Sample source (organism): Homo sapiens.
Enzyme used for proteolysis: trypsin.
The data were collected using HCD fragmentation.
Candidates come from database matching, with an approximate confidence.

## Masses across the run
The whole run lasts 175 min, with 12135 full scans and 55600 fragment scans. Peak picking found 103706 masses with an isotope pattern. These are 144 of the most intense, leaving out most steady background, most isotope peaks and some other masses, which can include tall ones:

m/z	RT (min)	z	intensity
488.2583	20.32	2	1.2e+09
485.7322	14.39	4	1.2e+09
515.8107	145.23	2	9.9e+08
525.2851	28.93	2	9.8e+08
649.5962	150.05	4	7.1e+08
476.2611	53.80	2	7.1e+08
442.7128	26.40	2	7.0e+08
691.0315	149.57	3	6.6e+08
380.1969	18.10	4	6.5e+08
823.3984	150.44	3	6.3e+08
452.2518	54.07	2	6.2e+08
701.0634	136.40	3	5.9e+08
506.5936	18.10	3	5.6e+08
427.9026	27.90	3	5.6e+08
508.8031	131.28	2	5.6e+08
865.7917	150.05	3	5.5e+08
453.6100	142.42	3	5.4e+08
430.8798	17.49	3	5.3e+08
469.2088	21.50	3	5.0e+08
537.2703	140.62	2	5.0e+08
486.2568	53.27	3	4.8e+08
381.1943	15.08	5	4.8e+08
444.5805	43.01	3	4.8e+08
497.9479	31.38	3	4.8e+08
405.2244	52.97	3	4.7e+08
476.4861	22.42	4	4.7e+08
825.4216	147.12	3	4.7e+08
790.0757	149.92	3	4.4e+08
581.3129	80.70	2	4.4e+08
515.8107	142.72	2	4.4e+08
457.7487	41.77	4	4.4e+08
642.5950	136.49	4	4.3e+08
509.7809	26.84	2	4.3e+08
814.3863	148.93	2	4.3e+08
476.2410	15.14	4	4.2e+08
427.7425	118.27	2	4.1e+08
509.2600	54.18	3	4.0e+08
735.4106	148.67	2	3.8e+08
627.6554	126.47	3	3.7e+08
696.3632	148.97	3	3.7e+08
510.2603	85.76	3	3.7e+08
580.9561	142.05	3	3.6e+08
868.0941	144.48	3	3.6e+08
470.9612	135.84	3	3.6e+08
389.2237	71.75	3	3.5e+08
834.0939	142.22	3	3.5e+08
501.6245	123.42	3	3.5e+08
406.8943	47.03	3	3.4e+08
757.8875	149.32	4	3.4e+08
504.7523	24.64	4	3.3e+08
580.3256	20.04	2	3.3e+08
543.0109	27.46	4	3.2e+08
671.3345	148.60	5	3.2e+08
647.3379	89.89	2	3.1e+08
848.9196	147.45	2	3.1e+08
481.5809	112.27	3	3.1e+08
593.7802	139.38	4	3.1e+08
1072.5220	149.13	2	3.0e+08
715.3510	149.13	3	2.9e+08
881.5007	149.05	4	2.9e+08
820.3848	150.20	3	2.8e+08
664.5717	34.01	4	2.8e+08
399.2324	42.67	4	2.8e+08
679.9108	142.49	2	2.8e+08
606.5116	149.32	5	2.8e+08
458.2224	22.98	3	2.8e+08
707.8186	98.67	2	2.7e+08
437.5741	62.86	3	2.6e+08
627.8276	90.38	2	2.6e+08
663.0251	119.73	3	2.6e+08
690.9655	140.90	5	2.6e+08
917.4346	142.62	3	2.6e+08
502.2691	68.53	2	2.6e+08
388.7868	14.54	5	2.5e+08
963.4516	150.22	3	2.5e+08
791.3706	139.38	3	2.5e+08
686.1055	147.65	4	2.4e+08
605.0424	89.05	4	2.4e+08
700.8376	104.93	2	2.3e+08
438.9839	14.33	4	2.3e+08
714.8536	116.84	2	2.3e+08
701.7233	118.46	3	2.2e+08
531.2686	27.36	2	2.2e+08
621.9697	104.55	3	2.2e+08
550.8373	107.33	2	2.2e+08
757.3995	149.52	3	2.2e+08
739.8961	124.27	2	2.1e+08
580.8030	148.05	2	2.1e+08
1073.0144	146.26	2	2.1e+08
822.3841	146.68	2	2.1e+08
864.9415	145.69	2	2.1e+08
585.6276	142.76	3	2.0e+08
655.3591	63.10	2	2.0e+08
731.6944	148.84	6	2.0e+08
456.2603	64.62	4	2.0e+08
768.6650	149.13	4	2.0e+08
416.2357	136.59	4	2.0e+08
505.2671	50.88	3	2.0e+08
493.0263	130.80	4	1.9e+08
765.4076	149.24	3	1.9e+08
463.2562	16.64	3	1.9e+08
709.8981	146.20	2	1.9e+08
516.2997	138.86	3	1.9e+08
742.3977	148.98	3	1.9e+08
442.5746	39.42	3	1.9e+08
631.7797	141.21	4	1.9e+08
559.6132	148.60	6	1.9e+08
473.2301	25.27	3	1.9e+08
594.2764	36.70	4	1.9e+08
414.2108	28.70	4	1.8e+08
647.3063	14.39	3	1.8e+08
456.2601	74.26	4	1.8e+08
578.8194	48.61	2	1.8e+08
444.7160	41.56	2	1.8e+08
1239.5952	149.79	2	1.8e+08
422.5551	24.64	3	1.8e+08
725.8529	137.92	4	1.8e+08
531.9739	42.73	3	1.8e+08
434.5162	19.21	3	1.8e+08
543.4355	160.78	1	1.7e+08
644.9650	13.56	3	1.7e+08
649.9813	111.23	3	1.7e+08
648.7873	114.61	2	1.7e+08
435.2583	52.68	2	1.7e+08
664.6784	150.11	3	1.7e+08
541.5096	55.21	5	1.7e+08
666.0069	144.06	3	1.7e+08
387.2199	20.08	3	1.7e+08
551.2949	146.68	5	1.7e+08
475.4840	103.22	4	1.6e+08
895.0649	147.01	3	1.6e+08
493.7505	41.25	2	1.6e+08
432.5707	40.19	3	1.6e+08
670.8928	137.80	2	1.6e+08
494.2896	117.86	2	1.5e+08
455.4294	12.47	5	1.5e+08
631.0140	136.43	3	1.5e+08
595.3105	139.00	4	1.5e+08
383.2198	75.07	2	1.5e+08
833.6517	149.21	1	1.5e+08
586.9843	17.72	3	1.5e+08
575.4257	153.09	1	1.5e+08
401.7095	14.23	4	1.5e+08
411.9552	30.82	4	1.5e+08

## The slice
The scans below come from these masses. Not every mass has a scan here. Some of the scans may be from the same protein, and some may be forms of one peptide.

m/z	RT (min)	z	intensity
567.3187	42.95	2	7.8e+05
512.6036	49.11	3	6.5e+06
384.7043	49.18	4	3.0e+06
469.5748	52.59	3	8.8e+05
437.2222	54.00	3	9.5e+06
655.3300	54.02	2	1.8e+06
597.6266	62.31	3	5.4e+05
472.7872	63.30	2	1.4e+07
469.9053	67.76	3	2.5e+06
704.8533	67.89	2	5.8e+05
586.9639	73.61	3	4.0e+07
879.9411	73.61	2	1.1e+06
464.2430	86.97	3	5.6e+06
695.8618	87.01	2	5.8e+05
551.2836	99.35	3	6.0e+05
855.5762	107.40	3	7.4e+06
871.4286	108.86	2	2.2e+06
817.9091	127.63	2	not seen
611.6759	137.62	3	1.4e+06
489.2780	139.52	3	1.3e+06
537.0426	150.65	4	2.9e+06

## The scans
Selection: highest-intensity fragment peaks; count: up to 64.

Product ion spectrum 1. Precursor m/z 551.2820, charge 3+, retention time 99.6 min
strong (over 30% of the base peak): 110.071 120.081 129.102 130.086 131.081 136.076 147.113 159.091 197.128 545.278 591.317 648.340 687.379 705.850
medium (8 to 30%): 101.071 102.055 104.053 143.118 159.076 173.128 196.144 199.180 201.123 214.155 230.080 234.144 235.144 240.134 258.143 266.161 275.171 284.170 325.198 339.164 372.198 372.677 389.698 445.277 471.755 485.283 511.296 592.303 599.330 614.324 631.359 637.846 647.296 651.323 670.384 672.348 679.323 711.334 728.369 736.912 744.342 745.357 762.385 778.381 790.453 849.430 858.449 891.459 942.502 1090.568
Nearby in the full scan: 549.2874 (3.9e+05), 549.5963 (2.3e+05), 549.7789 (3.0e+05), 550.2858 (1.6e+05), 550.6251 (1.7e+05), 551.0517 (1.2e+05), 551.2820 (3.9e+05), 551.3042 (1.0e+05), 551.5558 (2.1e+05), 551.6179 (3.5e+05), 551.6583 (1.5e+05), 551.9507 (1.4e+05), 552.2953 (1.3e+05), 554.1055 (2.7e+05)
Top candidate: QLDNPARIPPC[+57.0215]GWK [near certain, 99%]
Assignments: 101.07 = a1; 129.10 = y1-H2O; 130.09 = y1-NH3; 147.11 = y1; 159.09 = imm. W; 214.16 = a2; 325.20 = PAR internal; 339.16 = b3-H2O; 372.68 = y6++; 389.70 = b7-NH3++; 545.28 = precursor-H2O+++; 591.32 = y10++; 647.30 = y5; 648.34 = y11++; 651.32 = b12-H2O++; 705.85 = y12++; 744.34 = y6; 762.39 = y13++; 778.38 = b7-NH3; 891.46 = b8-NH3

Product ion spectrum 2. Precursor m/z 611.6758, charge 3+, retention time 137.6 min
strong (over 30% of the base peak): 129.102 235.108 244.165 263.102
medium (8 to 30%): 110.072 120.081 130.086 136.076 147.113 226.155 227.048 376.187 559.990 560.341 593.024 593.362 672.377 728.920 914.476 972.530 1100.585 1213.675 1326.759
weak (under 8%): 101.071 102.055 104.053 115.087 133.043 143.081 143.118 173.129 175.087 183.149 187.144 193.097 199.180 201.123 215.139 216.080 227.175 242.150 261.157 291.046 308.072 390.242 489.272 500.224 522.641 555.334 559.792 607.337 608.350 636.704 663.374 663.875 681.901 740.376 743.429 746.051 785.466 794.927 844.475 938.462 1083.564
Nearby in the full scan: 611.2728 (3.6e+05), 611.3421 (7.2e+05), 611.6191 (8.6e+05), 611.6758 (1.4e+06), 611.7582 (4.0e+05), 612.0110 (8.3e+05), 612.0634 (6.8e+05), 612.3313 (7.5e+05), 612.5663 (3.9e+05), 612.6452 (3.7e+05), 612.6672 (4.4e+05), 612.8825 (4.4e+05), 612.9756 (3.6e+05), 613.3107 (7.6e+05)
Top candidate: DFLLQQTMLRVKDPK isolated at M+1 [very likely, 90%]
Assignments: 101.07 = imm. Q; 104.05 = imm. M; 120.08 = imm. F; 129.10 = y1-H2O; 130.09 = y1-NH3; 147.11 = y1; 199.18 = LL-CO internal; 226.16 = y2-H2O; 227.18 = LL internal; 235.11 = a2; 242.15 = LQ internal; 244.17 = y2; 263.10 = b2; 376.19 = b3; 489.27 = b4; 608.35 = y10++; 663.37 = y11-H2O++; 663.88 = y11-H2O++ isotope; 672.38 = y11++; 728.92 = y12++; 785.47 = y13++; 794.93 = b13++

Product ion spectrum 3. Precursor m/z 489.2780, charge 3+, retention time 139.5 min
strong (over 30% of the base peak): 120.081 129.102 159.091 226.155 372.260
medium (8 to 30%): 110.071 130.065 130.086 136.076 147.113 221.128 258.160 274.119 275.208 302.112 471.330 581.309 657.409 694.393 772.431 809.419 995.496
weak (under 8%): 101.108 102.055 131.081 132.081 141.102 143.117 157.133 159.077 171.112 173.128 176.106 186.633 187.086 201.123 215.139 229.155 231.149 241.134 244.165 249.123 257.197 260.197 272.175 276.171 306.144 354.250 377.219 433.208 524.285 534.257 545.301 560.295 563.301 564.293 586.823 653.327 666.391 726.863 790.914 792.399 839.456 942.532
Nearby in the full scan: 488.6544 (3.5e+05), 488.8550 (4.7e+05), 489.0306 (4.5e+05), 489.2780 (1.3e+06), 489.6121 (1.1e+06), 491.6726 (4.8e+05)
Top candidate: KFTFGLDWVPKK [near certain, 99%]
Assignments: 101.11 = a1; 120.08 = imm. F; 129.10 = y1-H2O; 130.09 = y1-NH3; 143.12 = GL-CO internal; 147.11 = y1; 159.09 = imm. W; 171.11 = GL internal; 186.63 = y3++; 221.13 = FT-CO internal; 226.16 = PK internal; 249.12 = FT internal; 257.20 = y2-H2O; 258.16 = b2-H2O; 274.12 = DW-CO internal; 275.21 = y2; 276.17 = b2; 302.11 = DW internal; 306.14 = TFG internal; 354.25 = y3-H2O; 372.26 = y3; 377.22 = b3; 433.21 = FGLD internal; 471.33 = y4; 524.29 = b4; 545.30 = y9++; 563.30 = b5-H2O; 581.31 = b5; 586.82 = y10-H2O++; 657.41 = y5; 694.39 = b6; 772.43 = y6; 792.40 = b7-NH3; 809.42 = b7; 942.53 = y8; 995.50 = b8

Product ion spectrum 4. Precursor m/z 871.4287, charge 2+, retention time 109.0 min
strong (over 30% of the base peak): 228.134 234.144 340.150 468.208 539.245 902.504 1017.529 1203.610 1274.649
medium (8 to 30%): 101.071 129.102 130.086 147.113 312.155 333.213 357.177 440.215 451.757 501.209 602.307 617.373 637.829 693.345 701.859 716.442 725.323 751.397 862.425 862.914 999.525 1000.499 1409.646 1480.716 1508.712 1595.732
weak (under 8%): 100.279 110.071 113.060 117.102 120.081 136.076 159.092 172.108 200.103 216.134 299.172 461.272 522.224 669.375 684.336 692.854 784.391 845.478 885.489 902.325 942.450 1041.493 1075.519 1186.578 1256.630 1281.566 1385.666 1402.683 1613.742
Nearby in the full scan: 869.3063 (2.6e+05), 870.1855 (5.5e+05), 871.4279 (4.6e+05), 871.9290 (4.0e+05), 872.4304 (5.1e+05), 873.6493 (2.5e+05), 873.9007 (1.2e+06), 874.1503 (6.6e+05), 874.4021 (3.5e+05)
Top candidate: [-17.0265]-QEVQAWDGEVRQVSK [near certain, 99%]
Assignments: 101.07 = imm. Q; 129.10 = y1-H2O; 130.09 = y1-NH3; 147.11 = y1; 159.09 = imm. W; 172.11 = QA-CO internal; 200.10 = QA internal; 216.13 = y2-H2O; 228.13 = VQ internal; 234.14 = y2; 299.17 = VQA internal; 312.16 = a3; 333.21 = y3; 340.15 = b3; 357.18 = EVQ internal; 440.22 = a4; 451.76 = y8++; 461.27 = y4; 468.21 = b4; 501.21 = QAWD internal; 522.22 = b5-NH3; 539.25 = b5; 602.31 = y10++; 617.37 = y5; 637.83 = y11++; 692.85 = y12-H2O++; 693.35 = y12-NH3++; 701.86 = y12++; 716.44 = y6; 725.32 = b6; 751.40 = y13++; 845.48 = y7; 862.43 = precursor-H2O++; 862.91 = precursor-NH3++; 902.50 = y8; 999.53 = y9-H2O; 1000.50 = y9-NH3; 1017.53 = y9; 1186.58 = y10-NH3; 1203.61 = y10; 1256.63 = y11-H2O; 1274.65 = y11; 1385.67 = y12-NH3; 1409.65 = b12; 1480.72 = a13; 1508.71 = b13; 1595.73 = b14

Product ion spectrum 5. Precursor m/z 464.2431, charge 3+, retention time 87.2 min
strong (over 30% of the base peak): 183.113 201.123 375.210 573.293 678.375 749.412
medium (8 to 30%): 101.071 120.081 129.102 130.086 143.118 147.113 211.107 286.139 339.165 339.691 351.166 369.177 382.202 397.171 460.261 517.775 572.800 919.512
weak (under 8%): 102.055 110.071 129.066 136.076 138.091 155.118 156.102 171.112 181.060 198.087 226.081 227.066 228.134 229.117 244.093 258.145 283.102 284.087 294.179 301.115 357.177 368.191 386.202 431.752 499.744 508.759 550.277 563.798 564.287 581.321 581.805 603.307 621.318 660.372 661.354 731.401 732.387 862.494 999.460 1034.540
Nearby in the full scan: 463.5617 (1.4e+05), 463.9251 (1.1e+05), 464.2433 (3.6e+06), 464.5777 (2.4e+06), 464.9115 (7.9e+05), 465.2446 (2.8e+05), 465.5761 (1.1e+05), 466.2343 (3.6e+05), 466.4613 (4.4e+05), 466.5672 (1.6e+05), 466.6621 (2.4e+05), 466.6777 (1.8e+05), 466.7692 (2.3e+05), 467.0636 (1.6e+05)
Top candidate: EVQDGIAPRMFK [near certain, 99%]
Assignments: 101.07 = imm. Q; 102.06 = a1; 120.08 = imm. F; 129.10 = y1-H2O; 130.09 = y1-NH3; 143.12 = GI-CO internal; 147.11 = y1; 171.11 = GI internal; 201.12 = a2; 211.11 = b2-H2O; 228.13 = VQ internal; 229.12 = b2; 244.09 = QD internal; 286.14 = DGI internal; 294.18 = y2; 301.12 = QDG internal; 339.17 = b3-H2O; 339.69 = y5++; 357.18 = b3; 375.21 = y6++; 431.75 = y7++; 460.26 = y8++; 517.78 = y9++; 572.80 = y10-H2O++; 573.29 = y10-NH3++; 581.32 = y4; 581.81 = y10++; 661.35 = y5-NH3; 678.38 = y5; 732.39 = y6-NH3; 749.41 = y6; 862.49 = y7; 919.51 = y8; 1034.54 = y9

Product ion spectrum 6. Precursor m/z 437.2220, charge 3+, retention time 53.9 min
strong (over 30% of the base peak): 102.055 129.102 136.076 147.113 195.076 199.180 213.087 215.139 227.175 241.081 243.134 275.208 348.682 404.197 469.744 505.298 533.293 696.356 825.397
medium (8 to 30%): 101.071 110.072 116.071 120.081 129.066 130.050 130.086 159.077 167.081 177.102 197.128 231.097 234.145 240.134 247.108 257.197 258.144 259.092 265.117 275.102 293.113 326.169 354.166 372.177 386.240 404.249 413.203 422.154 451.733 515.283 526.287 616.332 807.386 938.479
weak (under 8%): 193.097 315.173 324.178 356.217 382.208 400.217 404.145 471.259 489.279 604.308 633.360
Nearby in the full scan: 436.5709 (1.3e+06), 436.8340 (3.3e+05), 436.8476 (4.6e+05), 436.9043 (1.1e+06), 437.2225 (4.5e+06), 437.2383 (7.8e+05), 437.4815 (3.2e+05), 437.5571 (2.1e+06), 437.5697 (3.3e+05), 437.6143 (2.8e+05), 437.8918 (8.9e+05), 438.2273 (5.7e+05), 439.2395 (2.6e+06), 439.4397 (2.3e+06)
Top candidate: EELLEYEEKK [near certain, 99%]
Assignments: 102.06 = a1; 129.10 = y1-H2O; 130.09 = y1-NH3; 136.08 = imm. Y; 147.11 = y1; 199.18 = LL-CO internal; 215.14 = EL-CO internal; 227.18 = LL internal; 231.10 = a2; 241.08 = b2-H2O; 243.13 = EL internal; 257.20 = y2-H2O; 258.14 = y4-H2O++; 259.09 = b2; 265.12 = EY-CO internal; 275.10 = EY-H2O internal; 275.21 = y2; 293.11 = EY internal; 348.68 = y5++; 354.17 = b3-H2O; 356.22 = ELL internal; 372.18 = b3; 386.24 = y3-H2O; 404.15 = EYE-H2O internal; 404.20 = y6-H2O++; 404.25 = y3; 413.20 = y6++; 422.15 = EYE internal; 469.74 = y7++; 515.28 = y4-H2O; 526.29 = y8++; 533.29 = y4; 696.36 = y5; 807.39 = y6-H2O; 825.40 = y6; 938.48 = y7
Apparently also in the isolation window: GFKGVDAQGTLSK, 3+, precursor 436.57. Ions: 234.15 = y2; 489.28 = b5; 505.30 = y5; 604.31 = b6; 633.36 = y6

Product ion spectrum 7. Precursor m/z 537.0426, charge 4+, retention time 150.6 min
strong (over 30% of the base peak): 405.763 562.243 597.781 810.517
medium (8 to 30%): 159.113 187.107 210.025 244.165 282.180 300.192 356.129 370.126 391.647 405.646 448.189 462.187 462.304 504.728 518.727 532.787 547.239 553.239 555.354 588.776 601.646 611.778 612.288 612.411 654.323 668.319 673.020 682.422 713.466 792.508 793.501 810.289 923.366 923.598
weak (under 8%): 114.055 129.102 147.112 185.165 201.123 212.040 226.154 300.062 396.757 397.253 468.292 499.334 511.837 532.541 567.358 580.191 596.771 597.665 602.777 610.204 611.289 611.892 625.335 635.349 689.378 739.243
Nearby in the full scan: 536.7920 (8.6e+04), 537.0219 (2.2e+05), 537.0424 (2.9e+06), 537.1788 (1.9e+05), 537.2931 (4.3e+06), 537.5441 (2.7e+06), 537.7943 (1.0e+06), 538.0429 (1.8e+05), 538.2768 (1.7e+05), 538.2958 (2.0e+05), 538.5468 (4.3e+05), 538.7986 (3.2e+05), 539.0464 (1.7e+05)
Top candidate: AELS[+79.9663]EEALLSVLPTIRVPK [very likely, 85%]; or anything else [long shot, 15%]
Assignments: 129.10 = y1-H2O; 147.11 = y1; 159.11 = SV-CO internal; 187.11 = SV internal; 201.12 = LS internal; 226.15 = y2-H2O; 244.17 = y2; 282.18 = LSV-H2O internal; 300.19 = LSV internal; 396.76 = y7-H2O++; 397.25 = y7-NH3++; 405.76 = y7++; 462.30 = y8++; 468.29 = PTIR internal; 499.33 = y4; 511.84 = y9++; 532.54 = precursor-H2O++++; 532.79 = precursor-NH3++++; 555.35 = y10++; 567.36 = PTIRV internal; 610.20 = b5; 611.89 = y11++; 612.41 = y5; 713.47 = y6; 792.51 = y7-H2O; 810.29 = b7; 810.52 = y7; 923.37 = b8; 923.60 = y8

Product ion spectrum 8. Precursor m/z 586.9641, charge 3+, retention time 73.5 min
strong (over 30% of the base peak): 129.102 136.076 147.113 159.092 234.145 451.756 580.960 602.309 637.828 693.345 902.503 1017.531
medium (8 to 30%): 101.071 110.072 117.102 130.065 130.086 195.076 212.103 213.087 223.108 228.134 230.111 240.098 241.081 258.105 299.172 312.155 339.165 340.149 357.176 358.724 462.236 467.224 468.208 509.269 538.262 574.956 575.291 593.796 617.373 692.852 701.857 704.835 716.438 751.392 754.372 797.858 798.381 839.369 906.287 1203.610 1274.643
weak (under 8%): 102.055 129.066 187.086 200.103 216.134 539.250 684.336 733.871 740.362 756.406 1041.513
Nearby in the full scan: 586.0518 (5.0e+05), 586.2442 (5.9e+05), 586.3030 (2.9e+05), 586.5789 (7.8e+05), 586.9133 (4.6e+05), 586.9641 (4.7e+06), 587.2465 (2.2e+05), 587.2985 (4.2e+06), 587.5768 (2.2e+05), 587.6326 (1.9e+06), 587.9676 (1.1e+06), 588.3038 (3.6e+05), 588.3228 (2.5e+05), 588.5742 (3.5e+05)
Relative to scan 4, this peptide measures about 17.03 Da heavier. The peaks in common include scan 4's y8++, y9, y10, y10++, y11, y11++, y12++ and y13++. Shifted by that mass: scan 4's b3 to 357.18.
Top candidate: QEVQAWDGEVRQVSK [near certain, 99%]
Assignments: 101.07 = a1; 102.06 = imm. E; 129.10 = y1-H2O; 130.09 = y1-NH3; 147.11 = y1; 159.09 = imm. W; 200.10 = QA internal; 216.13 = y2-H2O; 228.13 = VQ internal; 230.11 = a2; 234.15 = y2; 240.10 = b2-H2O; 241.08 = b2-NH3; 258.11 = b2; 299.17 = VQA internal; 339.17 = b3-H2O; 340.15 = b3-NH3; 357.18 = b3; 358.72 = y6++; 451.76 = y8++; 467.22 = b4-H2O; 468.21 = b4-NH3; 509.27 = y9++; 538.26 = b5-H2O; 539.25 = b5-NH3; 580.96 = precursor-H2O+++; 593.80 = y10-NH3++; 602.31 = y10++; 617.37 = y5; 637.83 = y11++; 692.85 = y12-H2O++; 693.35 = y12-NH3++; 701.86 = y12++; 704.84 = b12-H2O++; 716.44 = y6; 751.39 = y13++; 754.37 = b13-H2O++; 798.38 = b14-NH3++; 839.37 = b7-H2O; 902.50 = y8; 1017.53 = y9; 1203.61 = y10; 1274.64 = y11

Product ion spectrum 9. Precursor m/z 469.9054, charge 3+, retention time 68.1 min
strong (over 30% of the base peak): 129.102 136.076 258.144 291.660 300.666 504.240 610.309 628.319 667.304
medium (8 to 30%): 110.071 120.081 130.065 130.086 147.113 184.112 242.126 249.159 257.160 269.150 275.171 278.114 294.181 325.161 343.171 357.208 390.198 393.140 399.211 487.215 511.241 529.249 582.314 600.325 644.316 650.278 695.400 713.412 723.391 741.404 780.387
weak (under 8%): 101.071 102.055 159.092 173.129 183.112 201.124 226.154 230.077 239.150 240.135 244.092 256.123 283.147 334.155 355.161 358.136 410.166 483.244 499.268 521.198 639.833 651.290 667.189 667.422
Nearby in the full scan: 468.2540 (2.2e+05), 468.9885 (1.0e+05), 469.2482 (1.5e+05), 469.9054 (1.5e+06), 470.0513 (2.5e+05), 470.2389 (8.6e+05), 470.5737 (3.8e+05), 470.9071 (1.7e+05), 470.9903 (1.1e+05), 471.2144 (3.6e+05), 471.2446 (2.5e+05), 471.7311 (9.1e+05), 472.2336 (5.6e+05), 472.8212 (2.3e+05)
Top candidate: EGRWVIYNDQK [near certain, 99%]
Assignments: 101.07 = imm. Q; 102.06 = a1; 129.10 = y1-H2O; 130.09 = y1-NH3; 136.08 = imm. Y; 147.11 = y1; 159.09 = imm. W; 230.08 = ND internal; 244.09 = DQ internal; 256.12 = b4-H2O++; 257.16 = y2-H2O; 258.14 = y2-NH3; 275.17 = y2; 278.11 = YN internal; 325.16 = b3-H2O; 334.16 = y5++; 343.17 = b3; 358.14 = NDQ internal; 390.20 = y3; 393.14 = YND internal; 487.22 = y4-NH3; 504.24 = y4; 511.24 = b4-H2O; 521.20 = YNDQ internal; 529.25 = b4; 600.33 = a5; 610.31 = b5-H2O; 628.32 = b5; 639.83 = y10++; 650.28 = y5-NH3; 667.30 = y5; 713.41 = a6; 723.39 = b6-H2O; 741.40 = b6; 780.39 = y6

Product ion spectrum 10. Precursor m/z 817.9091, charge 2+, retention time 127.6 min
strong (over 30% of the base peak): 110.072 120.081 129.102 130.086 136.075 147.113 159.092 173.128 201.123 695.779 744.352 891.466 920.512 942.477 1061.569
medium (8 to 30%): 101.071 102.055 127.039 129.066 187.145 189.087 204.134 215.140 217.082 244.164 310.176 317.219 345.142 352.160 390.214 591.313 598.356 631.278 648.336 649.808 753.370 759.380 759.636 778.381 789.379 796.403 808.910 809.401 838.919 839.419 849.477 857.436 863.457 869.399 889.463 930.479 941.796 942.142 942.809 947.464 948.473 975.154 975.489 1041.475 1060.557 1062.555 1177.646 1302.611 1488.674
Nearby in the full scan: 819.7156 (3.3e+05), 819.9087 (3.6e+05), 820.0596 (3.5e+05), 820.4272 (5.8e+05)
Against scan 1, this peptide measures about 17.02 Da lighter. Shared peaks include scan 1's y1, y6, y10++ and y11++.
Top candidate: [-17.0265]-QLDNPARIPPC[+57.0215]GWK [near certain, 99%]
Assignments: 101.07 = imm. Q; 129.10 = y1-H2O; 130.09 = y1-NH3; 147.11 = y1; 159.09 = imm. W; 390.21 = y3; 591.31 = y10++; 648.34 = y11++; 744.35 = y6; 778.38 = b7; 808.91 = precursor-H2O++; 809.40 = precursor-NH3++; 857.44 = y7; 891.47 = b8; 1302.61 = b12

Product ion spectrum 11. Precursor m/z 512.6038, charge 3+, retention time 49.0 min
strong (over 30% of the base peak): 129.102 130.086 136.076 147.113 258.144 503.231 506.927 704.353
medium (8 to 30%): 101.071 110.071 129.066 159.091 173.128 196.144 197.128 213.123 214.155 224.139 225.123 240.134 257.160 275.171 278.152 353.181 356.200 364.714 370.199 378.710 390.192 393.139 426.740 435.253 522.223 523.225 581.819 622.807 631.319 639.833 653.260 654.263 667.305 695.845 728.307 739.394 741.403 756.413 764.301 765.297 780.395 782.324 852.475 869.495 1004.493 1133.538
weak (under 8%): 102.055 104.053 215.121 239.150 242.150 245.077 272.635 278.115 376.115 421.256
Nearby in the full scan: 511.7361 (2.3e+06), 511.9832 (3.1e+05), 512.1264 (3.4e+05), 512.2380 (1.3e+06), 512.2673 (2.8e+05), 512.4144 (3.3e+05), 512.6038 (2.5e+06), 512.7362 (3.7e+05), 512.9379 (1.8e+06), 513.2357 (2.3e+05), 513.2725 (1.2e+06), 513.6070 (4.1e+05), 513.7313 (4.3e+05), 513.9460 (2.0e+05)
Compared with scan 9, this peptide measures about 128.10 Da heavier. Shared peaks include scan 9's y1, y2, y5 and y10++. Shifted by that mass: scan 9's b5 to 756.41 (b6 here), b6 to 869.50 (b7 here).
Top candidate: KEGRWVIYNDQK [near certain, 99%]
Assignments: 101.07 = imm. Q; 102.06 = imm. E; 129.10 = y1-H2O; 130.09 = y1-NH3; 136.08 = imm. Y; 147.11 = y1; 159.09 = imm. W; 240.13 = b2-H2O; 257.16 = y2-H2O; 258.14 = b2; 275.17 = y2; 278.12 = YN internal; 370.20 = b6-NH3++; 378.71 = b6++; 393.14 = YND internal; 426.74 = b7-NH3++; 435.25 = b7++; 506.93 = precursor-NH3+++; 622.81 = b10-NH3++; 631.32 = b10++; 639.83 = y10++; 667.31 = y5; 695.85 = y11-NH3++; 704.35 = y11++; 739.39 = b6-NH3; 756.41 = b6; 852.48 = b7-NH3; 869.50 = b7

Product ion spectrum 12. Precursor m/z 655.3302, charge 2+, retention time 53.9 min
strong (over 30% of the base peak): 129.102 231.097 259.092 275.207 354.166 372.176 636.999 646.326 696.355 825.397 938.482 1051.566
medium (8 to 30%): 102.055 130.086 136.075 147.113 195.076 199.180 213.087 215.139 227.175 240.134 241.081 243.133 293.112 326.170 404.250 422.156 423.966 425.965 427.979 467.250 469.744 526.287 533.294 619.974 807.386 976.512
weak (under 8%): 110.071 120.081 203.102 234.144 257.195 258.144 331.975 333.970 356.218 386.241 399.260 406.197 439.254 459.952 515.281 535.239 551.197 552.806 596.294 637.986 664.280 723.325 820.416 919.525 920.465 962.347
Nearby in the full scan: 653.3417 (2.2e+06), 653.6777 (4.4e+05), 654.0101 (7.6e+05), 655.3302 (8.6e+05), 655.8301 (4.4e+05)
Same neutral mass as scan 6, in a different charge state and at about the same time. Shared peaks include scan 6's y2, y3, y4, y5, y6, y7, y7++ and y8++.
Top candidate: EELLEYEEKK [near certain, 99%]
Assignments: 102.06 = a1; 129.10 = y1-H2O; 130.09 = y1-NH3; 136.08 = imm. Y; 147.11 = y1; 199.18 = LL-CO internal; 215.14 = EL-CO internal; 227.18 = LL internal; 231.10 = a2; 240.13 = EK-H2O internal; 241.08 = b2-H2O; 243.13 = EL internal; 257.20 = y2-H2O; 258.14 = EK internal; 259.09 = b2; 275.21 = y2; 293.11 = EY internal; 354.17 = b3-H2O; 356.22 = ELL internal; 372.18 = b3; 386.24 = y3-H2O; 404.25 = y3; 406.20 = LEY internal; 422.16 = EYE internal; 467.25 = b4-H2O; 469.74 = y7++; 515.28 = y4-H2O; 526.29 = y8++; 533.29 = y4; 535.24 = LEYE internal; 551.20 = EYEE internal; 596.29 = b5-H2O; 646.33 = precursor-H2O++; 696.36 = y5; 807.39 = y6-H2O; 825.40 = y6; 920.47 = y7-H2O; 938.48 = y7; 1051.57 = y8

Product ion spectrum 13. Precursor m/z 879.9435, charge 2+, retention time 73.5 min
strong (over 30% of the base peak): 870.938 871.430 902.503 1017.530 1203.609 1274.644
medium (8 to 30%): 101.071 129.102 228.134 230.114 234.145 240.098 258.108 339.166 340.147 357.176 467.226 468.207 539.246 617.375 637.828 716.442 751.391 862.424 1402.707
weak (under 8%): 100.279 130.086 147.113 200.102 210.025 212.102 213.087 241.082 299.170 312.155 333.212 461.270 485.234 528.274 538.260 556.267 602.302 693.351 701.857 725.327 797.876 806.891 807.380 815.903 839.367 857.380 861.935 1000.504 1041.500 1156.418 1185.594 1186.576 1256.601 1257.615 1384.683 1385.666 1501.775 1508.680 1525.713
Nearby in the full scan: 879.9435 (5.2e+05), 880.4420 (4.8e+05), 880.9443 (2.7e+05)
The same neutral mass as scan 8, at another charge and at about the same time. The peaks in common include scan 8's y8, y9, y10, y10++, y11, y11++, y12++ and y13++.
Top candidate: QEVQAWDGEVRQVSK [near certain, 99%]
Assignments: 101.07 = a1; 129.10 = y1-H2O; 130.09 = y1-NH3; 147.11 = y1; 200.10 = QA internal; 228.13 = VQ internal; 230.11 = a2; 234.15 = y2; 240.10 = b2-H2O; 241.08 = b2-NH3; 258.11 = b2; 299.17 = VQA internal; 333.21 = y3; 339.17 = b3-H2O; 340.15 = b3-NH3; 357.18 = b3; 461.27 = y4; 467.23 = b4-H2O; 468.21 = b4-NH3; 485.23 = b4; 528.27 = a5; 538.26 = b5-H2O; 539.25 = b5-NH3; 556.27 = b5; 602.30 = y10++; 617.38 = y5; 637.83 = y11++; 701.86 = y12++; 716.44 = y6; 725.33 = b6-NH3; 751.39 = y13++; 797.88 = b14-H2O++; 806.89 = b14++; 815.90 = y14++; 839.37 = b7-H2O; 857.38 = b7; 870.94 = precursor-H2O++; 871.43 = precursor-NH3++; 902.50 = y8; 1000.50 = y9-NH3; 1017.53 = y9; 1185.59 = y10-H2O; 1186.58 = y10-NH3; 1203.61 = y10; 1257.62 = y11-NH3; 1274.64 = y11; 1384.68 = y12-H2O; 1385.67 = y12-NH3; 1402.71 = y12; 1501.78 = y13

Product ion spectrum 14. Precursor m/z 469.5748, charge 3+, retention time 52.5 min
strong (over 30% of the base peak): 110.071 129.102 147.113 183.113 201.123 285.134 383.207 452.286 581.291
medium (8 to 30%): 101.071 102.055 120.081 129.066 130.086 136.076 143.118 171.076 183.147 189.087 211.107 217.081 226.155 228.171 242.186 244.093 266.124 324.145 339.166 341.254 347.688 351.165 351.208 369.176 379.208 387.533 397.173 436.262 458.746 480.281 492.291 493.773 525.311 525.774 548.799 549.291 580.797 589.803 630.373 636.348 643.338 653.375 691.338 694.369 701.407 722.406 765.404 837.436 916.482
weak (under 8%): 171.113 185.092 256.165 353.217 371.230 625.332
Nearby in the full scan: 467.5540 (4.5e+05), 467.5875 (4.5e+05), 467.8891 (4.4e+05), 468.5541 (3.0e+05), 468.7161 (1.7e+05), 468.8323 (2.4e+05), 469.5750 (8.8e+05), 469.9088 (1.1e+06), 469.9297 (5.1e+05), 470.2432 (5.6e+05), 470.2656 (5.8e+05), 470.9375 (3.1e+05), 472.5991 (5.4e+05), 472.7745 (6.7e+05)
Against scan 5, the neutral mass is about 16.00 Da heavier. The peaks in common include that scan's y1. Shifted by that mass, divided by the ion's charge: that scan's y5 to 694.37, y5++ to 347.69, y6 to 765.40, y6++ to 383.21, y9++ to 525.77.
Top candidate: EVQDGIAPRM[+15.9949]FK [very likely, 90%]
Assignments: 101.07 = imm. Q; 102.06 = a1; 120.08 = imm. F; 129.10 = y1-H2O; 130.09 = y1-NH3; 147.11 = y1; 201.12 = a2; 211.11 = b2-H2O; 339.17 = b3-H2O; 347.69 = y5++; 351.21 = y6-CH4SO++; 383.21 = y6++; 493.77 = y9-CH4SO++; 525.77 = y9++; 580.80 = y10-H2O++; 581.29 = y10-NH3++; 589.80 = y10++; 630.37 = y5-CH4SO; 694.37 = y5; 701.41 = y6-CH4SO; 765.40 = y6
Apparently also in the isolation window: HQILPKEQWTK, 3+, precursor 469.93. Ions: 266.12 = b2; 379.21 = b3; 492.29 = b4; 691.34 = y5; 916.48 = y7

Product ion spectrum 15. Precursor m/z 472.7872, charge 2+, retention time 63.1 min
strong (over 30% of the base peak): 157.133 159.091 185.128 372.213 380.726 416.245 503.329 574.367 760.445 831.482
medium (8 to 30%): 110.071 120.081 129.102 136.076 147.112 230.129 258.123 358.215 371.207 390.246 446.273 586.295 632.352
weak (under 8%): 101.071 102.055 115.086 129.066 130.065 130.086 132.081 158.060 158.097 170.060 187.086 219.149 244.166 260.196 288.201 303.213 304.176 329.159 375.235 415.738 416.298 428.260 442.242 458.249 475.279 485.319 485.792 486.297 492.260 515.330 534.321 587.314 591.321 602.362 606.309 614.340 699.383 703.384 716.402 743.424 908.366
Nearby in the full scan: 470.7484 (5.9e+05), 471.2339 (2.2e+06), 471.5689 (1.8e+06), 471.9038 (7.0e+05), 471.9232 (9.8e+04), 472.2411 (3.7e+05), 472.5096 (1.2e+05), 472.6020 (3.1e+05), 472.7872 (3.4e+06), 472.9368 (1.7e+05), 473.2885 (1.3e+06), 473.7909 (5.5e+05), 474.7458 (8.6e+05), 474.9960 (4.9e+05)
Top candidate: IAWALSRK [near certain, 99%]
Assignments: 129.10 = y1-H2O; 130.09 = y1-NH3; 147.11 = y1; 157.13 = a2; 159.09 = imm. W; 185.13 = b2; 230.13 = AW-CO internal; 258.12 = AW internal; 303.21 = y2; 329.16 = AWA internal; 371.21 = b3; 372.21 = y6-NH3++; 380.73 = y6++; 390.25 = y3; 416.25 = y7++; 428.26 = ALSR internal; 442.24 = b4; 485.32 = y4-H2O; 486.30 = y4-NH3; 503.33 = y4; 574.37 = y5; 743.42 = y6-NH3; 760.45 = y6; 831.48 = y7

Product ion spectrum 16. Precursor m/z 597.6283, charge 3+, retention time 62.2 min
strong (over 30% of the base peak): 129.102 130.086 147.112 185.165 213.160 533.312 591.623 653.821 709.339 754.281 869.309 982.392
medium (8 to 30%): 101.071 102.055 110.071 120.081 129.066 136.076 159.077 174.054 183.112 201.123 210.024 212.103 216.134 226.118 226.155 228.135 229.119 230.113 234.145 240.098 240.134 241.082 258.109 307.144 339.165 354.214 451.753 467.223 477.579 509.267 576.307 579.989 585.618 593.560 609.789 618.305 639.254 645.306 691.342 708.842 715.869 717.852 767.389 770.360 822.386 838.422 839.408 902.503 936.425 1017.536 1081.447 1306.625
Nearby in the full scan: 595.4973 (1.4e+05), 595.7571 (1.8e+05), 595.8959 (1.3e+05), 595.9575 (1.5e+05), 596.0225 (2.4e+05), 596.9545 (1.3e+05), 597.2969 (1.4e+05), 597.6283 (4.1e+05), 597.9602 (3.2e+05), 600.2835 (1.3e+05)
Against scan 13, this peptide measures about 31.99 Da heavier. The peaks in common include that scan's b2, y1, y2, y8 and y9. Shifted by that mass, divided by the ion's charge: that scan's y10++ to 618.31, y11 to 1306.63, y11++ to 653.82, y12++ to 717.85, y13++ to 767.39.
Top candidate: QEVQAW[+31.9898]DGEVRQVSK [very likely, 90%]
Assignments: 101.07 = a1; 102.06 = imm. E; 129.10 = y1-H2O; 130.09 = y1-NH3; 147.11 = y1; 201.12 = EV-CO internal; 216.13 = y2-H2O; 228.14 = VQ internal; 229.12 = EV internal; 230.11 = a2; 234.15 = y2; 240.10 = b2-H2O; 241.08 = b2-NH3; 258.11 = b2; 339.17 = b3-H2O; 451.75 = y8++; 467.22 = b4-H2O; 509.27 = y9++; 591.62 = precursor-H2O+++; 609.79 = y10-NH3++; 618.31 = y10++; 645.31 = y11-NH3++; 653.82 = y11++; 708.84 = y12-H2O++; 709.34 = y12-NH3++; 717.85 = y12++; 767.39 = y13++; 770.36 = b13-H2O++; 902.50 = y8; 1017.54 = y9; 1306.63 = y11

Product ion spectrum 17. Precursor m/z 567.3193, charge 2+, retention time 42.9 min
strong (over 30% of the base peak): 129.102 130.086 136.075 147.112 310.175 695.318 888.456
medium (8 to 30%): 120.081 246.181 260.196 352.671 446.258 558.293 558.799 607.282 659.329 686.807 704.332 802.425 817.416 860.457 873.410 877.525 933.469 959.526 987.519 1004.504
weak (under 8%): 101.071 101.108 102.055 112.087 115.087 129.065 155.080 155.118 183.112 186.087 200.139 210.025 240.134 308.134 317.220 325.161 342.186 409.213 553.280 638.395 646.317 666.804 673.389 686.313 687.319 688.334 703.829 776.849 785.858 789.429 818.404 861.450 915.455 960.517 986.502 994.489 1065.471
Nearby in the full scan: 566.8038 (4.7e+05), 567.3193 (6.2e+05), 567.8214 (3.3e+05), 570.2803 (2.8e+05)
Top candidate: RETGYPLAVK [near certain, 99%]
Assignments: 101.11 = imm. K; 102.06 = imm. E; 112.09 = imm. R-NH3; 129.10 = y1-H2O; 130.09 = y1-NH3; 136.08 = imm. Y; 147.11 = y1; 246.18 = y2; 317.22 = y3; 352.67 = b6++; 409.21 = b7++; 607.28 = b5; 673.39 = y6-NH3; 704.33 = b6; 789.43 = a7; 817.42 = b7; 860.46 = a8; 888.46 = b8; 959.53 = y9-H2O; 987.52 = b9

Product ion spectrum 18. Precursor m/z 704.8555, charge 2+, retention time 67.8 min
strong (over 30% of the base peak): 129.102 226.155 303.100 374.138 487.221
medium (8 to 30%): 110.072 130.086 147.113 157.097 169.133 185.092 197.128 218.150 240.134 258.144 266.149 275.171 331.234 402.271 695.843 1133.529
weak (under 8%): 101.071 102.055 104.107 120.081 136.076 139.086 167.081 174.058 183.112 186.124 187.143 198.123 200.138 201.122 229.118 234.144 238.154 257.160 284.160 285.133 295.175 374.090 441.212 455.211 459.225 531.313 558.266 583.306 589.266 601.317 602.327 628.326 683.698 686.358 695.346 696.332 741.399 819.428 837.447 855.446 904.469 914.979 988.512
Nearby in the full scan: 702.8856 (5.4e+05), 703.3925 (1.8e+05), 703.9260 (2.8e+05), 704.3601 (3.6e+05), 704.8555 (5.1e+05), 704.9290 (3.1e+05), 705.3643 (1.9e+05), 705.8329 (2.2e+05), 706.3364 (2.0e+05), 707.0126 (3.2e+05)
Top candidate: EGRWVIYNDQK isolated at M+1 [near certain, 99%]
Assignments: 101.07 = imm. Q; 102.06 = a1; 129.10 = y1-H2O; 130.09 = y1-NH3; 136.08 = imm. Y; 147.11 = y1; 257.16 = y2-H2O; 258.14 = y2-NH3; 275.17 = y2; 487.22 = y4-NH3; 558.27 = b9-H2O++; 602.33 = y9-H2O++; 628.33 = b5; 695.35 = precursor-H2O++; 695.84 = precursor-NH3++; 741.40 = b6; 904.47 = b7; 1133.53 = b9

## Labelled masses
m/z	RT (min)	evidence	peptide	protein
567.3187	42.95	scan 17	RETGYPLAVK	USP5
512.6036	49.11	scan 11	KEGRWVIYNDQK	USP5
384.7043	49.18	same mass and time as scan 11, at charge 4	KEGRWVIYNDQK	USP5
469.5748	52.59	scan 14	EVQDGIAPRM[+15.9949]FK	USP5
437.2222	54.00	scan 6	EELLEYEEKK	USP5
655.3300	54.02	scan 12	EELLEYEEKK	USP5
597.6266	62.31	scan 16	QEVQAW[+31.9898]DGEVRQVSK	USP5
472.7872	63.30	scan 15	IAWALSRK	GLO1
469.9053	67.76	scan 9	EGRWVIYNDQK	USP5
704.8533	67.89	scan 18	EGRWVIYNDQK isolated at M+1	USP5
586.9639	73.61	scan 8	QEVQAWDGEVRQVSK	USP5
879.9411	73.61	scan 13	QEVQAWDGEVRQVSK	USP5
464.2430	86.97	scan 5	EVQDGIAPRMFK	USP5
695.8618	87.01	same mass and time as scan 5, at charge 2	EVQDGIAPRMFK	USP5
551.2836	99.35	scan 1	QLDNPARIPPC[+57.0215]GWK	USP5
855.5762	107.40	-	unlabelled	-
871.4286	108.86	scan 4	[-17.0265]-QEVQAWDGEVRQVSK	USP5
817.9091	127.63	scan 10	[-17.0265]-QLDNPARIPPC[+57.0215]GWK	USP5
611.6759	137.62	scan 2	DFLLQQTMLRVKDPK isolated at M+1	GLO1
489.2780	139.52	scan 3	KFTFGLDWVPKK	USP5 (or a close relative)
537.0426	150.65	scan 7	AELS[+79.9663]EEALLSVLPTIRVPK	USP5

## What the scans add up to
- Scans 1, 3, 4, 5, 6, 7, 8, 9, 10, 11, 12, 13, 14, 16, 17 and 18: 9 peptides of Ubiquitin carboxyl-terminal hydrolase 5 (USP5, P45974). These scans cover residues 2-20, 164-178, 185-198, 238-247, 407-418, 500-509, 575-586 and 825-836 of its 858 residues. 1 of the peptides could also come from a close relative.
- Scans 2 and 15: 2 peptides of Lactoylglutathione lyase (GLO1, Q04760). These scans cover residues 29-43 and 89-96 of its 184 residues.